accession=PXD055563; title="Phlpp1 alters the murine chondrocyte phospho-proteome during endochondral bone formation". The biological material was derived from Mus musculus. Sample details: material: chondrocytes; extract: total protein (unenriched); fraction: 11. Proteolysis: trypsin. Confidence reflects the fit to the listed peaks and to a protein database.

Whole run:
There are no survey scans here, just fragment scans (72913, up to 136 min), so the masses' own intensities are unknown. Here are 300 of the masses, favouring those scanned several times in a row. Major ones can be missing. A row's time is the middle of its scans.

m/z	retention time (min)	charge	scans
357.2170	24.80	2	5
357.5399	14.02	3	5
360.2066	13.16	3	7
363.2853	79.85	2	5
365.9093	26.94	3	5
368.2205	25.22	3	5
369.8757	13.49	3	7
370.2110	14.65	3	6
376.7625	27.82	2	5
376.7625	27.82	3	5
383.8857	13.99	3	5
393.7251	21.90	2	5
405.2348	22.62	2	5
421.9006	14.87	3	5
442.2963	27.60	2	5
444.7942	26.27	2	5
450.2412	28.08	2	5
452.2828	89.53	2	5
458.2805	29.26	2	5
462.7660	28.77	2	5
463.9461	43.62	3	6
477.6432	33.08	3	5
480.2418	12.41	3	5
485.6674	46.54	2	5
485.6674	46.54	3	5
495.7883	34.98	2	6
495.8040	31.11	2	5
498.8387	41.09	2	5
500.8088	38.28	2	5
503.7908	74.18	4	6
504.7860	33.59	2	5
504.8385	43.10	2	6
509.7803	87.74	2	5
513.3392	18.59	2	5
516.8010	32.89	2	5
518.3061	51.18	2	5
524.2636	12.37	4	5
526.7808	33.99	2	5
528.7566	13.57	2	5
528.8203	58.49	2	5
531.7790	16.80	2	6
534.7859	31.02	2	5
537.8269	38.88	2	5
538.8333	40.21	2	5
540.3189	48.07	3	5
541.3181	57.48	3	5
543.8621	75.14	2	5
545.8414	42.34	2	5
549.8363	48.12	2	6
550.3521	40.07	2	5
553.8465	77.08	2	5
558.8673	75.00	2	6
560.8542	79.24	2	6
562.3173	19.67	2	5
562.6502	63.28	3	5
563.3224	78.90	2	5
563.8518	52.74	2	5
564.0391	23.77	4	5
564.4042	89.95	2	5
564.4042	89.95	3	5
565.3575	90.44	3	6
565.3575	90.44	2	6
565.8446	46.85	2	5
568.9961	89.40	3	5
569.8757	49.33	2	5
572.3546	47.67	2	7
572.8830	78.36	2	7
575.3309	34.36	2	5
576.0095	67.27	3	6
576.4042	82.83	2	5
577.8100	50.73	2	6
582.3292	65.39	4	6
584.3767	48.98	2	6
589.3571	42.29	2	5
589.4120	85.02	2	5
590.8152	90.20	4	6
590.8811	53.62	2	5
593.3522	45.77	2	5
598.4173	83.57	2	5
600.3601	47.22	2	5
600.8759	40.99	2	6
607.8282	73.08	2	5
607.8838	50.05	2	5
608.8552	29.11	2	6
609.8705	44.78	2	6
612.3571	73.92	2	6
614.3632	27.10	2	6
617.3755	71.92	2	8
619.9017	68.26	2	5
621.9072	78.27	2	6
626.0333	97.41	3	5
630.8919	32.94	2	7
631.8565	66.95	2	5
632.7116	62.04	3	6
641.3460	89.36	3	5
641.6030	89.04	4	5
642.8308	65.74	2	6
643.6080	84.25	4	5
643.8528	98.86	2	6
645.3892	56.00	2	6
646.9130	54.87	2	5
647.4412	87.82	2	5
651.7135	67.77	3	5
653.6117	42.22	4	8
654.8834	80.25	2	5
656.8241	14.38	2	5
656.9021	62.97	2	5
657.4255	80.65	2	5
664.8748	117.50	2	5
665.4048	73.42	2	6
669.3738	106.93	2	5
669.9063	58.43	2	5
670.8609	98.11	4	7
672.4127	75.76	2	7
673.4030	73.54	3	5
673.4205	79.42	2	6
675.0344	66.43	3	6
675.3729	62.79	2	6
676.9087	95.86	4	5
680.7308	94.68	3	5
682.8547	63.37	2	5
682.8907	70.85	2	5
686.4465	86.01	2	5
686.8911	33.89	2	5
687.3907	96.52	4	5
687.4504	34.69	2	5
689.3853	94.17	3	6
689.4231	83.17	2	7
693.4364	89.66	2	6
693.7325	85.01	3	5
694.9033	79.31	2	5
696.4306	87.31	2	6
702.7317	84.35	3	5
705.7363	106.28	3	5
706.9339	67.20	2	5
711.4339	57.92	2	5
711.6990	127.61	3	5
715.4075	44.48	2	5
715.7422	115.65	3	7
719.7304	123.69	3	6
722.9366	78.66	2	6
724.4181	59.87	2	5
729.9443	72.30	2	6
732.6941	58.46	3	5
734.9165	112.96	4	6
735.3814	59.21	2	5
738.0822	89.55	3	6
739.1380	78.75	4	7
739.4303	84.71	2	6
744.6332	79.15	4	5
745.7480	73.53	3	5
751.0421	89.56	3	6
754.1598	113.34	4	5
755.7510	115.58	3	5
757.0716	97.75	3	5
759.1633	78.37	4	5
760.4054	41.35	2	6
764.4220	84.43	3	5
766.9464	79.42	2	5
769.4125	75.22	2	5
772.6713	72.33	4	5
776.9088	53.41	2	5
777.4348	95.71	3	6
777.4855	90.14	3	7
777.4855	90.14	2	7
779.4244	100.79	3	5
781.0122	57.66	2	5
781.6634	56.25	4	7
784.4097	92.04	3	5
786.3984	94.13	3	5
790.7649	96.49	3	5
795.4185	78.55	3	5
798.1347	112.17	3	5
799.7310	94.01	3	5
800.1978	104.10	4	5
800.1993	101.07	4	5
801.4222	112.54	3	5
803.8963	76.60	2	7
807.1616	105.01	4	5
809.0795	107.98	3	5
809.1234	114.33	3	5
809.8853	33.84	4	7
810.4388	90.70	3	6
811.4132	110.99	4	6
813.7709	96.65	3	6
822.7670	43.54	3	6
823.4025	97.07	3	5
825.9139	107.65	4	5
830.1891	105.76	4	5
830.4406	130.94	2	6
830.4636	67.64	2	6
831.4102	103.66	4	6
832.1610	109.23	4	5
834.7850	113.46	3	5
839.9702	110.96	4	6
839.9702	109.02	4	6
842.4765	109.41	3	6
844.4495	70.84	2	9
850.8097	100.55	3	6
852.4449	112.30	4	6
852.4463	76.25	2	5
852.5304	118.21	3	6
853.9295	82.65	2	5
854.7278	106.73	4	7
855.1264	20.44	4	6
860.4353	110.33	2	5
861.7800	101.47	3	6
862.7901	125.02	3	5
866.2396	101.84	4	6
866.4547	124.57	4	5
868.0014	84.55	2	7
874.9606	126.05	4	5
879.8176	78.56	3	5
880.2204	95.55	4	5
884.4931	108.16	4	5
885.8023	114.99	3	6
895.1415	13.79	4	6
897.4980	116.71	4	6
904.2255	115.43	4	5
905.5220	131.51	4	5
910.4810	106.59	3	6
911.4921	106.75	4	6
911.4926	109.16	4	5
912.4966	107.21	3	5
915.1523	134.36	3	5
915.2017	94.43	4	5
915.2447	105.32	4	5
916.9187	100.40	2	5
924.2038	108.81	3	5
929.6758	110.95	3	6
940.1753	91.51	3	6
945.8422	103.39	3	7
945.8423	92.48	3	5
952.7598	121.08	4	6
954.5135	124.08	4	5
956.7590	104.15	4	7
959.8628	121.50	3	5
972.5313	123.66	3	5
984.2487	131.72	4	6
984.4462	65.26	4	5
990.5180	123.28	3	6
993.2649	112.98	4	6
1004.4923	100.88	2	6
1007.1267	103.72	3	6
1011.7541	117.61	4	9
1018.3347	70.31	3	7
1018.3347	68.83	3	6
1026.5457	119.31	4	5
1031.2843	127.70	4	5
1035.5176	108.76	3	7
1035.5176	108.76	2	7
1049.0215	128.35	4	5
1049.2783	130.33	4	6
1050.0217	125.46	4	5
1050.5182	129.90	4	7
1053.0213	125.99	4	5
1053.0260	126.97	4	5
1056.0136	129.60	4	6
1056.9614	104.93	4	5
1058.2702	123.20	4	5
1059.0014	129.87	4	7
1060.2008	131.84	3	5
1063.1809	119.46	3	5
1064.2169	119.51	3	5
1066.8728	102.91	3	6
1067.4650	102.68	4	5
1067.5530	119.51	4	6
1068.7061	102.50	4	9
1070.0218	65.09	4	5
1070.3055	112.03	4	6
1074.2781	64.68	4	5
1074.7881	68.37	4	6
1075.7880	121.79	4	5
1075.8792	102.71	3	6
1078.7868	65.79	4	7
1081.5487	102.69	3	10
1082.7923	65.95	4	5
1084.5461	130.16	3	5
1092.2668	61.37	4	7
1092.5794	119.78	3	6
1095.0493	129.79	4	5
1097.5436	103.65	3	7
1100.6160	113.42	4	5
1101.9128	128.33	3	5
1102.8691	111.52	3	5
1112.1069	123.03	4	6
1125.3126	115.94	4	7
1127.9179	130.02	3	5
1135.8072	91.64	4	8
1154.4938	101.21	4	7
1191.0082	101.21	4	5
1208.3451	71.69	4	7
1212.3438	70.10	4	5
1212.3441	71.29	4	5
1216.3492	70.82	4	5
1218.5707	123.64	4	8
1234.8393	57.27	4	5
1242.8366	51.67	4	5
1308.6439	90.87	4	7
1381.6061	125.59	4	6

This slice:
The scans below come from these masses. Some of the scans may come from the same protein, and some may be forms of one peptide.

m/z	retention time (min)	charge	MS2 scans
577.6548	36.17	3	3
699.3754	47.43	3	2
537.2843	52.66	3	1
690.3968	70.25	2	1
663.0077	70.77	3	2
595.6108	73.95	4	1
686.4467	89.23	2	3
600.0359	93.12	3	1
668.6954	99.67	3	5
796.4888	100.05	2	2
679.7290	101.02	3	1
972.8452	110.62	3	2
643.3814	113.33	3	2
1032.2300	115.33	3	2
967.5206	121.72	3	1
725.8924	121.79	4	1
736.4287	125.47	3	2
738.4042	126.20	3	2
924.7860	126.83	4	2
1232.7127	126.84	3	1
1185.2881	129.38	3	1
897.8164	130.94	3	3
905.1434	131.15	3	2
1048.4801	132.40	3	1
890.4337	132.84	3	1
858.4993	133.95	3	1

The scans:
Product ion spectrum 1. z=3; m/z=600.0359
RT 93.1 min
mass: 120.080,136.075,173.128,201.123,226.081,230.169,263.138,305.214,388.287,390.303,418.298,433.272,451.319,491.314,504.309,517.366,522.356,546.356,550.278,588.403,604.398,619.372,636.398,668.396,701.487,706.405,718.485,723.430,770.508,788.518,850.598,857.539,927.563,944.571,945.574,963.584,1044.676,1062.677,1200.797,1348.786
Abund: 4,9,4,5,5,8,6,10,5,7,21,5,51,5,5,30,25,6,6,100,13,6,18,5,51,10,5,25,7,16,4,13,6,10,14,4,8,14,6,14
ID: (+304.21)-IVALSSSLSNAK(+304.21)
Assignment confidence: very strong, 99%
From: U5 small nuclear ribonucleoprotein 200 kDa helicase (Snrnp200, Q6P4T2)
What each peak is:
- b3, 588.403
- b4, 701.487
- y1, 451.319
- b2, 517.366
- y4, 723.430
- y2, 522.356
- b1, 418.298
- y3, 636.398
- b5, 788.518
- b6-18, 857.539
- tag ion, 305.214
- y4-17, 706.405
- b7-18, 944.571
- b5-18, 770.508
- a1, 390.303
- y3-17, 619.372
- int LS, 201.123
- int LS-28, 173.128

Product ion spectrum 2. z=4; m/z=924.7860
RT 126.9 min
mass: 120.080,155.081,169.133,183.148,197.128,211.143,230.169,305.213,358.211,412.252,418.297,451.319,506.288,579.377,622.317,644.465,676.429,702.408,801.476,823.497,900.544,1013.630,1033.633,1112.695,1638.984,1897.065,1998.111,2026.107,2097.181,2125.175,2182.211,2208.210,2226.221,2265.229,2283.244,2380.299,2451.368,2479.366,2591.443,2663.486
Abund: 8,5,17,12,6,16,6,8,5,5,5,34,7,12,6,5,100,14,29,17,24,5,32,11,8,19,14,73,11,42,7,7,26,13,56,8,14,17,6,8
ID: (+304.21)-SGGPVVVLVQLEREEEVTGPVIAPLFPQK(+304.21)
Assignment confidence: very strong, 99%
From: U5 small nuclear ribonucleoprotein 200 kDa helicase (Snrnp200, Q6P4T2)
What each peak is:
- y3, 676.429
- b16, 2026.107
- b19, 2283.244
- b17, 2125.175
- y1, 451.319
- y6, 1033.633
- b6, 801.476
- b18, 2226.221
- b7, 900.544
- b15, 1897.065
- b21, 2479.366
- y4, 823.497
- int PV-28, 169.133
- int PL, 211.143
- b5, 702.408
- a21, 2451.368
- a16, 1998.111
- b19-18, 2265.229
- y2, 579.377
- int PL-28, 183.148
- a17, 2097.181
- b9, 1112.695
- tag ion, 305.213
- b13, 1638.984
- immonium F, 120.080
- b20, 2380.299
- b23, 2663.486
- b18-18, 2208.210
- b3, 506.288
- int PV, 197.128
- b8, 1013.630
- y4(2+), 412.252
- int PLF, 358.211
- int GP, 155.081

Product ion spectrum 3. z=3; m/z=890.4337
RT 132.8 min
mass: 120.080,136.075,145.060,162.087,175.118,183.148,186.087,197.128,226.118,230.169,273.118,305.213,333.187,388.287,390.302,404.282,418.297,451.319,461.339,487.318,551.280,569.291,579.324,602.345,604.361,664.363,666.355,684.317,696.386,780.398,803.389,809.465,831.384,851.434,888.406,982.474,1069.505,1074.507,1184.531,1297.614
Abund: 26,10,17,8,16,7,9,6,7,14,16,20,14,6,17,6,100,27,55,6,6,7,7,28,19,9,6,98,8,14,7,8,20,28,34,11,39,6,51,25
ID: (+304.21)-LC(+47.98)DFGVSGQLIDSMANSFVGTR
Assignment confidence: strong, 90%
From: Dual specificity mitogen-activated protein kinase kinase 1 (Map2k1, P31938) (or a close relative)
What each peak is:
- b1, 418.297
- b3, 684.317
- y11, 1184.531
- y10, 1069.505
- b5, 888.406
- y8, 851.434
- immonium F, 120.080
- y12, 1297.614
- tag ion, 305.213
- b4, 831.384
- a1, 390.302
- int SG, 145.060
- int SGQ, 273.118
- y1, 175.118
- y7, 780.398
- y3, 333.187
- y9, 982.474
- int GQ, 186.087
- b2, 569.291
- a4, 803.389
- y5, 579.324
- y6, 666.355
- b7, 1074.507
- b2-18, 551.280

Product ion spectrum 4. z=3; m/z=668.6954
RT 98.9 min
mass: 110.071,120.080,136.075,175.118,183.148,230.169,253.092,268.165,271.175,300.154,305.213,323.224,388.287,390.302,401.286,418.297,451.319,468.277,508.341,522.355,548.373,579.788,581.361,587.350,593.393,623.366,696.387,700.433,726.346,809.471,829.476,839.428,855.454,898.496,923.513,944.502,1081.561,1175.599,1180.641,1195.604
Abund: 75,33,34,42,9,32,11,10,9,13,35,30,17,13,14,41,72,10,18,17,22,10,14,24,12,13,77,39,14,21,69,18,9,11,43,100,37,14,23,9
ID: (+304.21)-LYDLNHN(+0.98)EIGELIR
Assignment confidence: very strong, 99%
From: U5 small nuclear ribonucleoprotein 200 kDa helicase (Snrnp200, Q6P4T2)
What each peak is:
- y8, 944.502
- b3, 696.387
- immonium H, 110.071
- y7, 829.476
- b5, 923.513
- y1, 175.118
- b1, 418.297
- y6, 700.433
- y9, 1081.561
- tag ion, 305.213
- immonium Y, 136.075
- y5, 587.350
- b4, 809.471
- b7, 1175.599
- y3, 401.286
- b2, 581.361
- a1, 390.302
- int EIG, 300.154
- int HN(+0.98), 253.092
- b7-17(2+), 579.788
- y10, 1195.604
- y2-17, 271.175

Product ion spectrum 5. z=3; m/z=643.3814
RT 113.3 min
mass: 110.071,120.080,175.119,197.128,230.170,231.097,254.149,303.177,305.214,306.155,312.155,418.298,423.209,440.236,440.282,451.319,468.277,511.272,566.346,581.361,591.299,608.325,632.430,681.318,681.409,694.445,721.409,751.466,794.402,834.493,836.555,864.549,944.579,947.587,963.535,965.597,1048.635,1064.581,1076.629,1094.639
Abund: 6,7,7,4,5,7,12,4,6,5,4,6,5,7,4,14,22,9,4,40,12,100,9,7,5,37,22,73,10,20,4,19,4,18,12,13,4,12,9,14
ID: (+304.21)-YLLGLTELLPAHQR
Assignment confidence: very strong, 99%
From: Midasin (Mdn1, A2ANY6)
What each peak is:
- y5, 608.325
- b4, 751.466
- b2, 581.361
- b3, 694.445
- b1, 468.277
- y6, 721.409
- y7, 834.493
- b5, 864.549
- b6-18, 947.587
- b7, 1094.639
- b6, 965.597
- y9, 1064.581
- y8, 963.535
- y5-17, 591.299
- y4, 511.272
- b7-18, 1076.629
- int TE, 231.097
- y1, 175.119
- y3, 440.236
- immonium H, 110.071
- tag ion, 305.214
- y3-17, 423.209
- int PAH, 306.155
- a5, 836.555
- a1, 440.282
- y2, 303.177

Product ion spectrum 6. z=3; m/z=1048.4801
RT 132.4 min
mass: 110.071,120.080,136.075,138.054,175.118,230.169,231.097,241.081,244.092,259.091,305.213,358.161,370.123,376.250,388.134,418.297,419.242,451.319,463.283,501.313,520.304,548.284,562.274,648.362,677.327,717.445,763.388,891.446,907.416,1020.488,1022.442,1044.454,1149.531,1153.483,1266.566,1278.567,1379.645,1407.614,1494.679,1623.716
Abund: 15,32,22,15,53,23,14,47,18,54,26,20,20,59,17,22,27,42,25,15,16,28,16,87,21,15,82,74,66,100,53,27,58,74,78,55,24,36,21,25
ID: (+304.21)-ASGQDQEEEEIEDILMDTEEELMR
Assignment confidence: very strong, 99%
From: Midasin (Mdn1, A2ANY6)
What each peak is:
- b7, 1020.488
- b4, 648.362
- b5, 763.388
- y10, 1266.566
- y9, 1153.483
- b6, 891.446
- y7, 907.416
- b1, 376.250
- b8, 1149.531
- b9, 1278.567
- int EE, 259.091
- y1, 175.118
- y8, 1022.442
- int EE-18, 241.081
- b10, 1407.614
- y4, 548.284
- y3, 419.242
- tag ion, 305.213
- b2, 463.283
- y13, 1623.716
- y11, 1379.645
- y5, 677.327
- y12, 1494.679
- int EEE-18, 370.123
- int IED, 358.161
- int QD, 244.092
- int EEE, 388.134
- b3, 520.304
- int TE, 231.097

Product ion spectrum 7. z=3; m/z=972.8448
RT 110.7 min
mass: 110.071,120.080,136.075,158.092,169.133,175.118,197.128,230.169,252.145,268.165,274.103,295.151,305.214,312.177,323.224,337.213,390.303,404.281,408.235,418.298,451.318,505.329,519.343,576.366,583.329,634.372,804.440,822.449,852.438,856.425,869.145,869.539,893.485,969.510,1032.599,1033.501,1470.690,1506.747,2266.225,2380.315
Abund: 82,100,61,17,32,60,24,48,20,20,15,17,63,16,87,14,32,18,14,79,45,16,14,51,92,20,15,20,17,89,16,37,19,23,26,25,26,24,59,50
ID: (+304.21)-LTGPPVYPVAFPPQDSVQQWTER
Assignment confidence: strong, 90%
From: Midasin (Mdn1, A2ANY6)
What each peak is:
- immonium F, 120.080
- b1, 418.298
- tag ion, 305.214
- immonium Y, 136.075
- y1, 175.118
- b3, 576.366
- b6, 869.539
- a1, 390.303
- b7, 1032.599
- y12, 1470.690
- y8, 1033.501
- int PVA, 268.165
- y1-17, 158.092
- b2, 519.343

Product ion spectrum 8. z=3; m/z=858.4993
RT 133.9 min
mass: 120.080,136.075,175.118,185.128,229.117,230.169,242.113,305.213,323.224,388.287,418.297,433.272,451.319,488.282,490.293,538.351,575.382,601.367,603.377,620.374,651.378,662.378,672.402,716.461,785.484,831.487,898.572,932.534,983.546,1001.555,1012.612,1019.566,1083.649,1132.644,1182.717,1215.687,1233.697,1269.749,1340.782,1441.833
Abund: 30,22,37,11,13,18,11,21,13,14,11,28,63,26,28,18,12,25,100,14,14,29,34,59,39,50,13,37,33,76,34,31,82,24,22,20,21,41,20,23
ID: (+304.21)-QGLIDTSLTASVANLLAIAIER
Assignment confidence: very strong, 99%
From: Lysophosphatidic acid receptor 1 (Lpar1, P61793)
What each peak is:
- b3, 603.377
- y10, 1083.649
- b7-18, 1001.555
- b4, 716.461
- b5, 831.487
- y12, 1269.749
- y7, 785.484
- y1, 175.118
- b6, 932.534
- y6, 672.402
- y9, 1012.612
- b7, 1019.566
- y13-17(2+), 662.378
- b2, 490.293
- b1, 433.272
- y4, 488.282
- y5, 601.367
- b8, 1132.644
- y14, 1441.833
- y11, 1182.717
- tag ion, 305.213
- b9, 1233.697
- y13, 1340.782
- b9-18, 1215.687
- y8, 898.572
- int ID, 229.117
- a3, 575.382
- int LA, 185.128

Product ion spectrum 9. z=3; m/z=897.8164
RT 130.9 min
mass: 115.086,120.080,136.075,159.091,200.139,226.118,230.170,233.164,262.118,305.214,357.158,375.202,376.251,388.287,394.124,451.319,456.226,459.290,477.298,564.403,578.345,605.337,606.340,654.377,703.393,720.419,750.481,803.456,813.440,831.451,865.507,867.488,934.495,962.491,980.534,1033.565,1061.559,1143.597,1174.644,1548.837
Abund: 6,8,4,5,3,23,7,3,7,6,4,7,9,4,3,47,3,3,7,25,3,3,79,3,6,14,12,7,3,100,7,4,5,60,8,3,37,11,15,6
ID: (+304.21)-ATEPQMVLFNLYDDWLK(+304.21)
Assignment confidence: very strong, 99%
From: Pre-mRNA-processing-splicing factor 8 (Prpf8, Q99PV0)
What each peak is:
- b5, 831.451
- b3, 606.340
- b6, 962.491
- y1, 451.319
- b7, 1061.559
- y2, 564.403
- int PQ, 226.118
- b8, 1174.644
- y3, 750.481
- y6, 1143.597
- b1, 376.251
- y5, 980.534
- immonium F, 120.080
- a5, 803.456
- y4, 865.507
- b2, 477.298
- int FN, 262.118
- int LFN, 375.202
- b4, 703.393
- b11, 1548.837
- tag ion, 305.214
- immonium W, 159.091
- a6, 934.495
- immonium Y, 136.075
- int PQM, 357.158
- int PQMV, 456.226
- b5-18, 813.440
- int YDD, 394.124
- a7, 1033.565
- a3, 578.345
- b2-18, 459.290

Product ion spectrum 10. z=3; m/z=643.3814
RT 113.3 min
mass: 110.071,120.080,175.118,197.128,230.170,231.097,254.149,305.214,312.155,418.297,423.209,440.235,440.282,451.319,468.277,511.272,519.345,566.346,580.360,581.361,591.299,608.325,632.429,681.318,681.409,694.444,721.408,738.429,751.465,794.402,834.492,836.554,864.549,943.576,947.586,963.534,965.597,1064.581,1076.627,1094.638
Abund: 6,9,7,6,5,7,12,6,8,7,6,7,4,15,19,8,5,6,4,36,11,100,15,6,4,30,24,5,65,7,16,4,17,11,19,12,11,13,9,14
Same precursor as scan 5 and at about the same time. Recurring here: scan 5's y1, y3, y4, y5, y6, y7, y8 and y9.
ID: (+304.21)-YLLGLTELLPAHQR
Assignment confidence: very strong, 99%
From: Midasin (Mdn1, A2ANY6)
What each peak is:
- y5, 608.325
- b4, 751.465
- b2, 581.361
- b3, 694.444
- y6, 721.408
- b1, 468.277
- b6-18, 947.586
- b5, 864.549
- y7, 834.492
- b7, 1094.638
- y9, 1064.581
- y8, 963.534
- b6, 965.597
- y5-17, 591.299
- b7-18, 1076.627
- y4, 511.272
- y1, 175.118
- y3, 440.235
- int TE, 231.097
- immonium H, 110.071
- tag ion, 305.214
- y3-17, 423.209
- a5, 836.554
- a1, 440.282

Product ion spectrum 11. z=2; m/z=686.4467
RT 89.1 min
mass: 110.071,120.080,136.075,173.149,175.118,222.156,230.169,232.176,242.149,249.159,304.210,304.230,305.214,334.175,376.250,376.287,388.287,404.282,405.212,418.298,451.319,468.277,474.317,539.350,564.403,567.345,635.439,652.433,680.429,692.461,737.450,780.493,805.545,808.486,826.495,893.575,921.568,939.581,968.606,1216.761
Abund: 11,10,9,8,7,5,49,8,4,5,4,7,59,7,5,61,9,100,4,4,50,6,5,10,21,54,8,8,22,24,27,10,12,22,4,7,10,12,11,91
ID: (+304.21)-VYLGALK(+304.21)
Assignment confidence: very strong, 99%
From: Pre-mRNA-processing-splicing factor 8 (Prpf8, Q99PV0) (or a close relative)
What each peak is:
- b1, 404.282
- a1, 376.287
- tag ion, 305.214
- b2, 567.345
- y1, 451.319
- b4, 737.450
- y4, 692.461
- b5, 808.486
- b3, 680.429
- y2, 564.403
- y5, 805.545
- y6, 968.606
- a2, 539.350
- b6, 921.568
- a5, 780.493
- immonium Y, 136.075
- y3, 635.439
- a3, 652.433
- int YLG, 334.175
- a6, 893.575
- int YLGA, 405.212
- int LGA, 242.149

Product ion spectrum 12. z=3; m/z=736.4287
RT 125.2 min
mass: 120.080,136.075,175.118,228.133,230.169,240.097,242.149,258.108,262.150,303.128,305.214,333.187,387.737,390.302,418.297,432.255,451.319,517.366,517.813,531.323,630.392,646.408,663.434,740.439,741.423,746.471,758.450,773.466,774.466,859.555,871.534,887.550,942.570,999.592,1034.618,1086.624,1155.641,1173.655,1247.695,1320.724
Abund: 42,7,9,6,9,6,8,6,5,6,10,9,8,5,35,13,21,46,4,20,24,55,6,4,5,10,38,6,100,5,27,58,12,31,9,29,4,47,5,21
ID: (+304.21)-LVEQLFSSGAIQVVVASR
Assignment confidence: very strong, 99%
From: U5 small nuclear ribonucleoprotein 200 kDa helicase (Snrnp200, Q6P4T2)
What each peak is:
- b4, 774.466
- b5, 887.550
- b3, 646.408
- y12, 1173.655
- b2, 517.366
- immonium F, 120.080
- y7, 758.450
- b1, 418.297
- y10, 999.592
- y11, 1086.624
- y8, 871.534
- y6, 630.392
- y13, 1320.724
- y5, 531.323
- y4, 432.255
- y9, 942.570
- a4, 746.471
- tag ion, 305.214
- b6, 1034.618
- y1, 175.118
- y3, 333.187
- int QL, 242.149
- int EQ-18, 240.097
- int SSGA, 303.128
- int EQ, 258.108
- int QV, 228.133
- y7-17, 741.423
- a5, 859.555
- b9-18, 1247.695
- a1, 390.302
- y2, 262.150
- y12-18, 1155.641
- y7-18, 740.439

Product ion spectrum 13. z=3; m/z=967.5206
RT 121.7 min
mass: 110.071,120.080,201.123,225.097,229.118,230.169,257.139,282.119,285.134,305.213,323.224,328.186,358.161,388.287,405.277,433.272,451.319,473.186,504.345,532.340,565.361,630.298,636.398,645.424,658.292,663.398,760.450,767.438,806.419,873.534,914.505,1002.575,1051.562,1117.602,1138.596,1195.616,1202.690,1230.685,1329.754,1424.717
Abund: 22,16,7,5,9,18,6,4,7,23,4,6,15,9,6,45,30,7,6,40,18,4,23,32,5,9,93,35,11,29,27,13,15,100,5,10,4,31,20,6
ID: (+304.21)-QVLDLEDLVFTQGSHFMANK(+304.21)
Assignment confidence: very strong, 99%
From: U5 small nuclear ribonucleoprotein 200 kDa helicase (Snrnp200, Q6P4T2)
What each peak is:
- b7, 1117.602
- b4, 760.450
- b1, 433.272
- b2, 532.340
- y4, 767.438
- b3, 645.424
- b8, 1230.685
- y1, 451.319
- b5, 873.534
- y5, 914.505
- tag ion, 305.213
- y3, 636.398
- immonium H, 110.071
- b9, 1329.754
- y2, 565.361
- immonium F, 120.080
- int DLE, 358.161
- y6, 1051.562
- b6, 1002.575
- y8, 1195.616
- int LD, 229.118
- int LD-28, 201.123
- int DLED, 473.186
- int HF, 285.134
- y10, 1424.717
- int HF-28, 257.139
- a1, 405.277
- a2, 504.345
- int VLD, 328.186
- int SH, 225.097
- y7, 1138.596
- int GSH, 282.119
- a8, 1202.690

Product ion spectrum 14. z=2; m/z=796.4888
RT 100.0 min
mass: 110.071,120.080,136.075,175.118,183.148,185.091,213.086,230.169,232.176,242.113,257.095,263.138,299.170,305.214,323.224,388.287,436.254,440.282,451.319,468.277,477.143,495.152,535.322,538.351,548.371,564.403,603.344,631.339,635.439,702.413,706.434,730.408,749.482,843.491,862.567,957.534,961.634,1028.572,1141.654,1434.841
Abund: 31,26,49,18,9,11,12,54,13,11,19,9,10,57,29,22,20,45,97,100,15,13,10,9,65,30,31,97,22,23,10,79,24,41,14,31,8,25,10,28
ID: (+304.21)-YYVLNALK(+304.21)
Assignment confidence: very strong, 99%
From: Pre-mRNA-processing-splicing factor 8 (Prpf8, Q99PV0)
What each peak is:
- b1, 468.277
- y1, 451.319
- b2, 631.339
- b3, 730.408
- tag ion, 305.214
- immonium Y, 136.075
- a1, 440.282
- b4, 843.491
- b5, 957.534
- a2, 603.344
- y2, 564.403
- b6, 1028.572
- y4, 749.482
- a3, 702.413
- y3, 635.439
- y5, 862.567
- int LNA, 299.170
- b7, 1141.654
- int YV, 263.138
- y6, 961.634

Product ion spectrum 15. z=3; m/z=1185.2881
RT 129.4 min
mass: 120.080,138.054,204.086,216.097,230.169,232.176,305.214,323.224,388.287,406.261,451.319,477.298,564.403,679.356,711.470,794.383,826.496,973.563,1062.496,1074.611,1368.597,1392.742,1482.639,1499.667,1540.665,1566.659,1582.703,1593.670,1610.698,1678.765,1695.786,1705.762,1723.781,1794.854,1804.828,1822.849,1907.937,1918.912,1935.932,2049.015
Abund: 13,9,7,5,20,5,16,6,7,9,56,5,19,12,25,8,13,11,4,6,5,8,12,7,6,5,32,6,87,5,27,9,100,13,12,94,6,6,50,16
ID: (+304.21)-TASDDREC(+57.02)ENQLVLLLGFNTFDFIK(+304.21)
Assignment confidence: very strong, 99%
From: U5 small nuclear ribonucleoprotein 200 kDa helicase (Snrnp200, Q6P4T2)
What each peak is:
- b12, 1723.781
- b13, 1822.849
- b11, 1610.698
- y1, 451.319
- b14, 1935.932
- a11, 1582.703
- a12, 1695.786
- y3, 711.470
- y2, 564.403
- b15, 2049.015
- tag ion, 305.214
- a13, 1794.854
- immonium F, 120.080
- y4, 826.496
- b10, 1482.639
- b4, 679.356
- b13-18, 1804.828
- y5, 973.563
- b12-18, 1705.762
- b1, 406.261
- y9, 1392.742
- b5, 794.383
- a14, 1907.937
- b11-17, 1593.670
- b14-17, 1918.912
- y6, 1074.611
- b9, 1368.597
- int NT, 216.097
- b2, 477.298
- b7-17, 1062.496

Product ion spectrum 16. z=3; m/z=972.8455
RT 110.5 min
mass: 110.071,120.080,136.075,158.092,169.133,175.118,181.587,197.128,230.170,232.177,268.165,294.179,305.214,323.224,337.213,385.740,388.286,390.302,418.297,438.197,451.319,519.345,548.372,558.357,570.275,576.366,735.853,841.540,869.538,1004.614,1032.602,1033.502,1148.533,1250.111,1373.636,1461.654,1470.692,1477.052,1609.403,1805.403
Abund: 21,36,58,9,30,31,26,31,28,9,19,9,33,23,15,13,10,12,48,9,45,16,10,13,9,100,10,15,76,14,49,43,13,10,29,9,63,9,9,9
Same precursor as scan 7 and at about the same time. Shared peaks include scan 7's b1, b2, b3, b6, b7, y1, y8 and y12.
ID: (+304.21)-LTGPPVYPVAFPPQDSVQQWTER
Assignment confidence: strong, 90%
From: Midasin (Mdn1, A2ANY6)
What each peak is:
- b3, 576.366
- b6, 869.538
- y12, 1470.692
- immonium Y, 136.075
- b7, 1032.602
- b1, 418.297
- y8, 1033.502
- immonium F, 120.080
- tag ion, 305.214
- y1, 175.118
- int PV, 197.128
- int PV-28, 169.133
- y11, 1373.636
- int PVA, 268.165
- b2, 519.345
- a6, 841.540
- y9, 1148.533
- b3-18, 558.357
- a1, 390.302
- y12(2+), 735.853
- y22(2+), 1250.111
- a3, 548.372
- int PPQD, 438.197
- int PPV, 294.179
- y1-17, 158.092

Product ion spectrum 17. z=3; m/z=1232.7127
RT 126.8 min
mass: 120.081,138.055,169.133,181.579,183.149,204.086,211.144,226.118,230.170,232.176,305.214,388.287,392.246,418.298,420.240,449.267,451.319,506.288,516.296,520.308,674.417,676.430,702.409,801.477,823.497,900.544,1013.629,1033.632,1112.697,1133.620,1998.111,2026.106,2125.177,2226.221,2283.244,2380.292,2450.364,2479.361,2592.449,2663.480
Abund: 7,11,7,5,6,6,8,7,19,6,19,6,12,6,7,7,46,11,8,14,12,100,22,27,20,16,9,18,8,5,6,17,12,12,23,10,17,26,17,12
Same neutral mass as scan 2, in a different charge state and at about the same time. The peaks in common include scan 2's b19, b20, b21, b23, y1, y3, y4 and y6.
ID: (+304.21)-SGGPVVVLVQLEREEEVTGPVIAPLFPQK(+304.21)
Assignment confidence: very strong, 99%
From: U5 small nuclear ribonucleoprotein 200 kDa helicase (Snrnp200, Q6P4T2)
What each peak is:
- y3, 676.430
- y1, 451.319
- b6, 801.477
- b21, 2479.361
- b19, 2283.244
- b5, 702.409
- y4, 823.497
- tag ion, 305.214
- y6, 1033.632
- b16, 2026.106
- b22, 2592.449
- b7, 900.544
- b18, 2226.221
- b17, 2125.177
- b23, 2663.480
- b1, 392.246
- a5, 674.417
- b3, 506.288
- b20, 2380.292
- b8, 1013.629
- b9, 1112.697
- int PL, 211.144
- int PQ, 226.118
- immonium F, 120.081
- b2, 449.267
- a16, 1998.111
- int PL-28, 183.149
- b19-17(2+), 1133.620

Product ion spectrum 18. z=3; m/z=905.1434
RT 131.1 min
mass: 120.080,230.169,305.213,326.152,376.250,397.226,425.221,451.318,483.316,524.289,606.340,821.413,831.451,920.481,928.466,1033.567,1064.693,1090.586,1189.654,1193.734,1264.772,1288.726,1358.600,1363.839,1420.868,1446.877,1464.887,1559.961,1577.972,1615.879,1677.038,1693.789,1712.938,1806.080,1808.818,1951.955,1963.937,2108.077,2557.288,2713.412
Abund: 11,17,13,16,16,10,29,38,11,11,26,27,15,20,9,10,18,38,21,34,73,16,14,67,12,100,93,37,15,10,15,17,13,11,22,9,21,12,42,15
ID: (+304.21)-ATEPQMVLFNLYDDWLK(+304.21) with a sodium ion in place of a proton (+21.982 Da) (unlocalised)
Assignment confidence: weak, 40%
From: Pre-mRNA-processing-splicing factor 8 (Prpf8, Q99PV0), if the peptide is right
What each peak is:
- y1, 451.318
- b3, 606.340
- b14, 1963.937
- b1, 376.250
- b5, 831.451
- prec, 2713.412
- tag ion, 305.213
- y14, 2108.077
- immonium F, 120.080

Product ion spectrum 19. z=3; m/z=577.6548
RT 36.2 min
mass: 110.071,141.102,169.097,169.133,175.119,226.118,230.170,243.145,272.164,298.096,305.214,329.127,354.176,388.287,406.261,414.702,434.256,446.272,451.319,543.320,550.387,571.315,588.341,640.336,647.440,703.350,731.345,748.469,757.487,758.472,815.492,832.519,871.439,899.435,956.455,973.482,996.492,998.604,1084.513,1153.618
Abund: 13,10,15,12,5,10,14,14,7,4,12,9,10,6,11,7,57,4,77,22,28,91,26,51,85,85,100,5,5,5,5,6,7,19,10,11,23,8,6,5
ID: (+304.21)-EHC(+57.02)PAGQPVK(+304.21)
Assignment confidence: very strong, 99%
From: Pre-mRNA-processing-splicing factor 8 (Prpf8, Q99PV0)
What each peak is:
- b3, 731.345
- b2, 571.315
- y3, 647.440
- a3, 703.350
- y1, 451.319
- b1, 434.256
- y2, 550.387
- a2, 543.320
- b5, 899.435
- int PA, 169.097
- immonium H, 110.071
- tag ion, 305.214
- a1, 406.261
- b6, 956.455
- int PA-28, 141.102
- int PAGQ, 354.176
- int QP, 226.118
- int C(+57.02)PA, 329.127
- b4(2+), 414.702
- a5, 871.439
- y5, 832.519
- b7, 1084.513
- y4-17, 758.472
- y4-18, 757.487
- y5-17, 815.492
- int HC(+57.02), 298.096

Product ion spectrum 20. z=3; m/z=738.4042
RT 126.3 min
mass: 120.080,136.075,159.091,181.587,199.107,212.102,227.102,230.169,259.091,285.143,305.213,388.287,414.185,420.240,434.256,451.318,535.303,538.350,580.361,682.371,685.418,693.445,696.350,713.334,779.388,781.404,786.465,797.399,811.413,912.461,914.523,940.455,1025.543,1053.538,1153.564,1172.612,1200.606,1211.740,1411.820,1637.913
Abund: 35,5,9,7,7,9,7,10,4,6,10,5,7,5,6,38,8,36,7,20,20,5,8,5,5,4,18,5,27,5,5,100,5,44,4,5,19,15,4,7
ID: (+304.21)-ETFEELFVQTFSK(+304.21)
Assignment confidence: very strong, 99%
From: Midasin (Mdn1, A2ANY6)
What each peak is:
- b5, 940.455
- b6, 1053.538
- y1, 451.318
- y2, 538.350
- immonium F, 120.080
- b4, 811.413
- y3, 685.418
- b3, 682.371
- b7, 1200.606
- y4, 786.465
- tag ion, 305.213
- b2, 535.303
- b1, 434.256
- a6, 1025.543
- a5, 912.461
- a7, 1172.612
- y5, 914.523
- int EE, 259.091

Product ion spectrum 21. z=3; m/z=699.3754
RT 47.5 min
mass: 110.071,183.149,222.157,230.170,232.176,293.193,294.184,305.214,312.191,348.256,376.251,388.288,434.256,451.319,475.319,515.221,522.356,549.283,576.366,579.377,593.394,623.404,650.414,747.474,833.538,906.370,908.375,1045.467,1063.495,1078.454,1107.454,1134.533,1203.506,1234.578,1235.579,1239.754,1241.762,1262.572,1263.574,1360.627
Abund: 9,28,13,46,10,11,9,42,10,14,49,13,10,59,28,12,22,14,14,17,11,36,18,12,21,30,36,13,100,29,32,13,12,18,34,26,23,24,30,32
ID: (+304.21)-EDRNEDAEPITAK(+304.21)
Assignment confidence: very strong, 99%
From: Protein enabled homolog (Enah, Q03173)
What each peak is:
- b6, 1063.495
- y1, 451.319
- tag ion, 305.214
- y3, 623.404
- a8, 1235.579
- b9, 1360.627
- b8, 1263.574
- y2, 522.356
- y5, 833.538
- b2, 549.283
- b7, 1134.533
- int DRNE, 515.221
- b1, 434.256
- int PIT, 312.191

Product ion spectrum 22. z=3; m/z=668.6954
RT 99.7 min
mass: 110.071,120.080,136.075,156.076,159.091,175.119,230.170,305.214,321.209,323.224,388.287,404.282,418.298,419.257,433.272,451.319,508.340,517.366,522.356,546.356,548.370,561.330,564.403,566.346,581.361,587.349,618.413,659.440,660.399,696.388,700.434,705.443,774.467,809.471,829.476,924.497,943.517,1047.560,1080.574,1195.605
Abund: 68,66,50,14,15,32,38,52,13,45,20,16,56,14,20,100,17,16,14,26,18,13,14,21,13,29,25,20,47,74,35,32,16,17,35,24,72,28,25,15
Same precursor as scan 4. A modification may sit on another residue here, which would move the fragments between the two sites. Shared peaks include scan 4's b2, b3, b4, y1, y5, y6, y7 and y10.
ID: (+304.21)-LYDLN(+0.98)HNEIGELIR
Assignment confidence: very strong, 99%
From: U5 small nuclear ribonucleoprotein 200 kDa helicase (Snrnp200, Q6P4T2)
What each peak is:
- b3, 696.388
- y8, 943.517
- immonium H, 110.071
- b1, 418.298
- tag ion, 305.214
- immonium Y, 136.075
- y6, 700.434
- y7, 829.476
- y1, 175.119
- y5, 587.349
- y9, 1080.574
- b5, 924.497
- b4, 809.471
- y10, 1195.605
- b2, 581.361

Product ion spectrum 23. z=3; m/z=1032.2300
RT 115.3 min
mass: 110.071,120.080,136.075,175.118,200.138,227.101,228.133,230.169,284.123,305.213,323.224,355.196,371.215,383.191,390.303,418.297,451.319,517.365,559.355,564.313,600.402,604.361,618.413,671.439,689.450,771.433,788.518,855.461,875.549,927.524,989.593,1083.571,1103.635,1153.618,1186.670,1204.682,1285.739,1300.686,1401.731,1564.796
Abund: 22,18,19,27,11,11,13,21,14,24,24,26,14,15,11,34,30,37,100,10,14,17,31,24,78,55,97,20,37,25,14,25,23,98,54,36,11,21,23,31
ID: (+304.21)-LVTAVSNNTVQVYTFPEGVPDGILTR
Assignment confidence: very strong, 99%
From: WD repeat and HMG-box DNA-binding protein 1 (Wdhd1, P59328)
What each peak is:
- y5, 559.355
- y11, 1153.618
- b5, 788.518
- b4, 689.450
- y7, 771.433
- b9-18, 1186.670
- b2, 517.365
- b6, 875.549
- b9, 1204.682
- b1, 418.297
- b3, 618.413
- y14, 1564.796
- y1, 175.118
- y9, 927.524
- b4-18, 671.439
- tag ion, 305.213
- y13, 1401.731
- b8, 1103.635
- y12, 1300.686
- immonium Y, 136.075
- immonium F, 120.080
- int PEGV, 383.191
- b3-18, 600.402
- b7, 989.593
- int PEG, 284.123
- int VQ, 228.133
- b10-18, 1285.739
- int VQ-28, 200.138
- int PE, 227.101
- a1, 390.303

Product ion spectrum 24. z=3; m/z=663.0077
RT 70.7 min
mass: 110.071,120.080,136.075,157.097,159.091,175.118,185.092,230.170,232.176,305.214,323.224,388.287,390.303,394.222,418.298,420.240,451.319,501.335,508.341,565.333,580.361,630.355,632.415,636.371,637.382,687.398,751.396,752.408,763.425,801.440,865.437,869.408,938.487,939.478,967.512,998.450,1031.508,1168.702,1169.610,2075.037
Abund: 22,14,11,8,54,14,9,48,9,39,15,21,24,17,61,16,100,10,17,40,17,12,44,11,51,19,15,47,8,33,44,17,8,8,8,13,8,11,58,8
ID: (+304.21)-IM(+15.99)ADNPSWDGEK(+304.21)
Assignment confidence: very strong, 99%
From: Pre-mRNA-processing-splicing factor 8 (Prpf8, Q99PV0)
What each peak is:
- y1, 451.319
- b1, 418.298
- immonium W, 159.091
- y3, 637.382
- y4, 752.408
- b5, 865.437
- b2, 565.333
- tag ion, 305.214
- b5-64, 801.440
- a1, 390.303
- b4-64, 687.398
- y2, 580.361
- b4, 751.396
- b3, 636.371
- b2-64, 501.335
- int PS, 185.092
- y5, 938.487
- b7-18, 1031.508
- int PS-28, 157.097

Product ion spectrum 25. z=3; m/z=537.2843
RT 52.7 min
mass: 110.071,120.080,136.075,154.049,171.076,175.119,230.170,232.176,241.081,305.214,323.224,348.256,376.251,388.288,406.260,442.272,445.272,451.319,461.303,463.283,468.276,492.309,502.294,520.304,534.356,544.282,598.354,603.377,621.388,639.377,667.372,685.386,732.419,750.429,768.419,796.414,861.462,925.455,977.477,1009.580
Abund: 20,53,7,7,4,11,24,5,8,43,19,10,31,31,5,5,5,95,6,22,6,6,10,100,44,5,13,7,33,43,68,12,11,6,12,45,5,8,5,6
ID: (+304.21)-ASGFEESM(+15.99)K(+304.21)
Assignment confidence: very strong, 99%
From: Pre-mRNA-processing-splicing factor 8 (Prpf8, Q99PV0)
What each peak is:
- b3, 520.304
- y1, 451.319
- b4, 667.372
- immonium F, 120.080
- b5, 796.414
- y2-64, 534.356
- a4, 639.377
- tag ion, 305.214
- y3-64, 621.388
- b1, 376.251
- b2, 463.283
- y2, 598.354
- a5, 768.419
- y3, 685.386
- b3-18, 502.294
- a1, 348.256
- b6, 925.455
- y4-64, 750.429
- a3, 492.309
- b2-18, 445.272

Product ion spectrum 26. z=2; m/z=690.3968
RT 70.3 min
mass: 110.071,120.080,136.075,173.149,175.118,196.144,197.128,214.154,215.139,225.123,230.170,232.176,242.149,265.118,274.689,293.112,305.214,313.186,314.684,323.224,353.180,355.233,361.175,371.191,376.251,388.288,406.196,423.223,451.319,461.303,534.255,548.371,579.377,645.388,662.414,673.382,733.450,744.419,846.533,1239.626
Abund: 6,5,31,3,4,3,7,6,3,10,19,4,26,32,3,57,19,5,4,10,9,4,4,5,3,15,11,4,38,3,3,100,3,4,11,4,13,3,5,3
ID: YELQLANPK(+304.21)
Assignment confidence: very strong, 99%
From: Pre-mRNA-processing-splicing factor 8 (Prpf8, Q99PV0)
What each peak is:
- y2, 548.371
- b2, 293.112
- y1, 451.319
- a2, 265.118
- immonium Y, 136.075
- int LQ, 242.149
- tag ion, 305.214
- y4, 733.450
- y3, 662.414
- b3, 406.196
- int ELQ-18, 353.180
- int LQ-28, 214.154
- int ELQ, 371.191
- int QLA, 313.186
- y5, 846.533
- y3-17, 645.388
- int LQL, 355.233
- b4, 534.255

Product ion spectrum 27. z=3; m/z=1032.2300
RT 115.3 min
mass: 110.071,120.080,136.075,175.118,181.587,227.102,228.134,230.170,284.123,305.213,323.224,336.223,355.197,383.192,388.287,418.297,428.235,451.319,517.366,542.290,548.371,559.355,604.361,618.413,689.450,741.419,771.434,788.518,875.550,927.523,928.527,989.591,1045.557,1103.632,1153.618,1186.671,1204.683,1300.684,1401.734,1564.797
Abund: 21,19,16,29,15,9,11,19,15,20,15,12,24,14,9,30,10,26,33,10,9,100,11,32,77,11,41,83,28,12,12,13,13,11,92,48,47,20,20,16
Same precursor as scan 23 and at about the same time. The peaks in common include scan 23's y1, y5, y7, y9, y11, y12, y13 and y14.
ID: (+304.21)-LVTAVSNNTVQVYTFPEGVPDGILTR
Assignment confidence: very strong, 99%
From: WD repeat and HMG-box DNA-binding protein 1 (Wdhd1, P59328)
What each peak is:
- y5, 559.355
- y11, 1153.618
- b5, 788.518
- b4, 689.450
- b9-18, 1186.671
- b9, 1204.683
- y7, 771.434
- b2, 517.366
- b3, 618.413
- b1, 418.297
- y1, 175.118
- b6, 875.550
- y13, 1401.734
- tag ion, 305.213
- y12, 1300.684
- immonium F, 120.080
- immonium Y, 136.075
- y14, 1564.797
- int PEG, 284.123
- int PEGV, 383.192
- b7, 989.591
- y9 M+1, 928.527
- y9, 927.523
- int VQ, 228.134
- b8, 1103.632
- int PE, 227.102

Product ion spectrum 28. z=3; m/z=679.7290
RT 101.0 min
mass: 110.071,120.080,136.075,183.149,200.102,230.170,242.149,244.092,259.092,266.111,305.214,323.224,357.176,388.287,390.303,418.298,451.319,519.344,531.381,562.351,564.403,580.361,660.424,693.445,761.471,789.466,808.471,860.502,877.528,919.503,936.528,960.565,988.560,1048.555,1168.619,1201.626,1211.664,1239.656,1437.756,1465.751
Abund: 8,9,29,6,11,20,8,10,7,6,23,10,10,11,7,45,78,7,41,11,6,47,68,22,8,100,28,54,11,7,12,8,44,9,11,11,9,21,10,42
ID: (+304.21)-LLEEAQLQDLEK(+304.21)
Assignment confidence: very strong, 99%
From: Midasin (Mdn1, A2ANY6)
What each peak is:
- b4, 789.466
- y1, 451.319
- b3, 660.424
- b5, 860.502
- y2, 580.361
- b1, 418.298
- b6, 988.560
- b2, 531.381
- y4, 808.471
- tag ion, 305.214
- y3, 693.445
- y5, 936.528
- y2-18, 562.351
- int AQ, 200.102
- int QD, 244.092
- int LQD, 357.176
- a4, 761.471
- a6, 960.565
- int QL, 242.149
- y5-17, 919.503
- a1, 390.303
- int EE, 259.092

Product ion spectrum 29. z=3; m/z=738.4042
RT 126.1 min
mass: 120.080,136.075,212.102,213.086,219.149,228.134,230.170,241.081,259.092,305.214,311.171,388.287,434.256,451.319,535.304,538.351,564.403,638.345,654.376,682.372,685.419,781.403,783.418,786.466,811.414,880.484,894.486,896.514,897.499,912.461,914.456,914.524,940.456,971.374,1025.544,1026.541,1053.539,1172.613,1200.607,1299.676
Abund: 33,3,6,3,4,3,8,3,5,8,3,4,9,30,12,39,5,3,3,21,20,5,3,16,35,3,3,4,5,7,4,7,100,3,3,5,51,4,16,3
Same precursor as scan 20 and at about the same time. The peaks in common include scan 20's b5, b6, b7, y1, y2, y3, y4 and y5.
ID: (+304.21)-ETFEELFVQTFSK(+304.21)
Assignment confidence: very strong, 99%
From: Midasin (Mdn1, A2ANY6)
What each peak is:
- b5, 940.456
- b6, 1053.539
- y2, 538.351
- b4, 811.414
- immonium F, 120.080
- y1, 451.319
- b3, 682.372
- y3, 685.419
- y4, 786.466
- b7, 1200.607
- b2, 535.304
- b1, 434.256
- tag ion, 305.214
- a5, 912.461
- y5, 914.524
- int EE, 259.092
- y5-17, 897.499
- y5-18, 896.514
- a7, 1172.613
- int VQ, 228.134
- a6, 1025.544
- b8, 1299.676
- a4, 783.418
- a3, 654.376
- int EE-18, 241.081

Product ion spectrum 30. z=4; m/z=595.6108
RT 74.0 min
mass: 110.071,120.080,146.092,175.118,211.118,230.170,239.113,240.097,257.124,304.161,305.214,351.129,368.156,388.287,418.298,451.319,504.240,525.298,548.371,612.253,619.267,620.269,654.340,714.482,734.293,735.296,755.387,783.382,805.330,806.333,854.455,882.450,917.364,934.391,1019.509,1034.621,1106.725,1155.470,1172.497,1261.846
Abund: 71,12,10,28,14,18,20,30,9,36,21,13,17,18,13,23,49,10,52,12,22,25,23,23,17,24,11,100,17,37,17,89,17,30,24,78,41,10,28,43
ID: (+304.21)-GYEEVHVPALK(+304.21)PK(+304.21)
Assignment confidence: very strong, 99%
From: U5 small nuclear ribonucleoprotein 200 kDa helicase (Snrnp200, Q6P4T2)
What each peak is:
- b4, 783.382
- b5, 882.450
- immonium H, 110.071
- y2, 548.371
- y6, 1261.846
- b6, 1019.509
- y1, 451.319
- int PALK(+304.21), 714.482
- b3, 654.340
- tag ion, 305.214
- a5, 854.455
- a4, 755.387
- b2, 525.298

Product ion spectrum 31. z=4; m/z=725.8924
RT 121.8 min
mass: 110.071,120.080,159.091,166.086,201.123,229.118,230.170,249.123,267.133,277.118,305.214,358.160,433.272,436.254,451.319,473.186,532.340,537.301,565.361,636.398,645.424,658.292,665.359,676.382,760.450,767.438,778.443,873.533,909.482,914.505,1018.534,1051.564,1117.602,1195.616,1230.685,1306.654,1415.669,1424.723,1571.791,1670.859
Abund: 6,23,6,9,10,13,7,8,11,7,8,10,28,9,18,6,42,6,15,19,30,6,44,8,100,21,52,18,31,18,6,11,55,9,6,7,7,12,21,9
The same neutral mass as scan 13, at another charge and at about the same time. Shared peaks include that scan's y1, y2, y3, y4, y5, y6, y8 and y10.
ID: (+304.21)-QVLDLEDLVFTQGSHFMANK(+304.21)
Assignment confidence: very strong, 99%
From: U5 small nuclear ribonucleoprotein 200 kDa helicase (Snrnp200, Q6P4T2)
What each peak is:
- b4, 760.450
- b7, 1117.602
- b2, 532.340
- b3, 645.424
- b1, 433.272
- immonium F, 120.080
- y4, 767.438
- y11, 1571.791
- y3, 636.398
- y5, 914.505
- y1, 451.319
- b5, 873.533
- y2, 565.361
- int LD, 229.118
- y10, 1424.723
- y6, 1051.564
- int LD-28, 201.123
- int DLE, 358.160
- y12, 1670.859
- y8, 1195.616
- tag ion, 305.214
- int FT, 249.123
- y9-17, 1306.654
- b8, 1230.685
- immonium H, 110.071
- int DLED, 473.186

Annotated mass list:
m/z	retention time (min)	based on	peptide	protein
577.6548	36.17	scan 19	(+304.21)-EHC(+57.02)PAGQPVK(+304.21)	Prpf8
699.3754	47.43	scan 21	(+304.21)-EDRNEDAEPITAK(+304.21)	Enah
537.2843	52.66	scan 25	(+304.21)-ASGFEESM(+15.99)K(+304.21)	Prpf8
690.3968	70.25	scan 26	YELQLANPK(+304.21)	Prpf8
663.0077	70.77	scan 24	(+304.21)-IM(+15.99)ADNPSWDGEK(+304.21)	Prpf8
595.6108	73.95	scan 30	(+304.21)-GYEEVHVPALK(+304.21)PK(+304.21)	Snrnp200
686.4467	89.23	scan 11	(+304.21)-VYLGALK(+304.21)	Prpf8 (or a close relative)
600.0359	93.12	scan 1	(+304.21)-IVALSSSLSNAK(+304.21)	Snrnp200
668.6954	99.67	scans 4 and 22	(+304.21)-LYDLNHN(+0.98)EIGELIR	Snrnp200
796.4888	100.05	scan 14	(+304.21)-YYVLNALK(+304.21)	Prpf8
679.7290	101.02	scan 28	(+304.21)-LLEEAQLQDLEK(+304.21)	Mdn1
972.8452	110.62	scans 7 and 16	(+304.21)-LTGPPVYPVAFPPQDSVQQWTER	Mdn1
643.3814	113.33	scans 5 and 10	(+304.21)-YLLGLTELLPAHQR	Mdn1
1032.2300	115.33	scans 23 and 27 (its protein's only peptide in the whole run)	(+304.21)-LVTAVSNNTVQVYTFPEGVPDGILTR	Wdhd1 (rests on one peptide)
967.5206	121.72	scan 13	(+304.21)-QVLDLEDLVFTQGSHFMANK(+304.21)	Snrnp200
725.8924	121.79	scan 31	(+304.21)-QVLDLEDLVFTQGSHFMANK(+304.21)	Snrnp200
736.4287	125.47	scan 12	(+304.21)-LVEQLFSSGAIQVVVASR	Snrnp200
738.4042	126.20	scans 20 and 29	(+304.21)-ETFEELFVQTFSK(+304.21)	Mdn1
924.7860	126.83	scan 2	(+304.21)-SGGPVVVLVQLEREEEVTGPVIAPLFPQK(+304.21)	Snrnp200
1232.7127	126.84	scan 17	(+304.21)-SGGPVVVLVQLEREEEVTGPVIAPLFPQK(+304.21)	Snrnp200
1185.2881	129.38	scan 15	(+304.21)-TASDDREC(+57.02)ENQLVLLLGFNTFDFIK(+304.21)	Snrnp200
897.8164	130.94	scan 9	(+304.21)-ATEPQMVLFNLYDDWLK(+304.21)	Prpf8
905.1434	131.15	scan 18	(+304.21)-ATEPQMVLFNLYDDWLK(+304.21), carrying a sodium ion in place of a proton (+21.982 Da) at an undetermined site (only a guess)	Prpf8, if the peptide is right
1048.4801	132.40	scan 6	(+304.21)-ASGQDQEEEEIEDILMDTEEELMR	Mdn1
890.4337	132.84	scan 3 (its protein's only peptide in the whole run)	(+304.21)-LC(+47.98)DFGVSGQLIDSMANSFVGTR	Map2k1 (or a close relative) (rests on one peptide)
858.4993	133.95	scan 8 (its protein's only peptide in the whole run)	(+304.21)-QGLIDTSLTASVANLLAIAIER	Lpar1 (rests on one peptide)

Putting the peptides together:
- Scans 1, 2, 4, 12, 13, 15, 17, 22, 30 and 31: 7 peptides of U5 small nuclear ribonucleoprotein 200 kDa helicase (Snrnp200, Q6P4T2). These scans cover residues 295-319, 407-426, 441-453, 1153-1166, 1487-1498, 1631-1648 and 2031-2059 of its 2136 residues.
- Scans 5, 6, 7, 10, 16, 20, 28 and 29: 5 peptides of Midasin (Mdn1, A2ANY6). These scans cover residues 222-233, 727-739, 3134-3147, 4258-4280 and 5170-5193 of its 5589 residues.
- Scans 9, 11, 14, 19, 24, 25 and 26: 7 peptides of Pre-mRNA-processing-splicing factor 8 (Prpf8, Q99PV0). These scans cover residues 87-93, 433-442, 453-460, 1506-1514, 1909-1925, 2199-2210 and 2294-2302 of its 2335 residues. 1 of the peptides could also come from a close relative. Scan 18 may belong here too.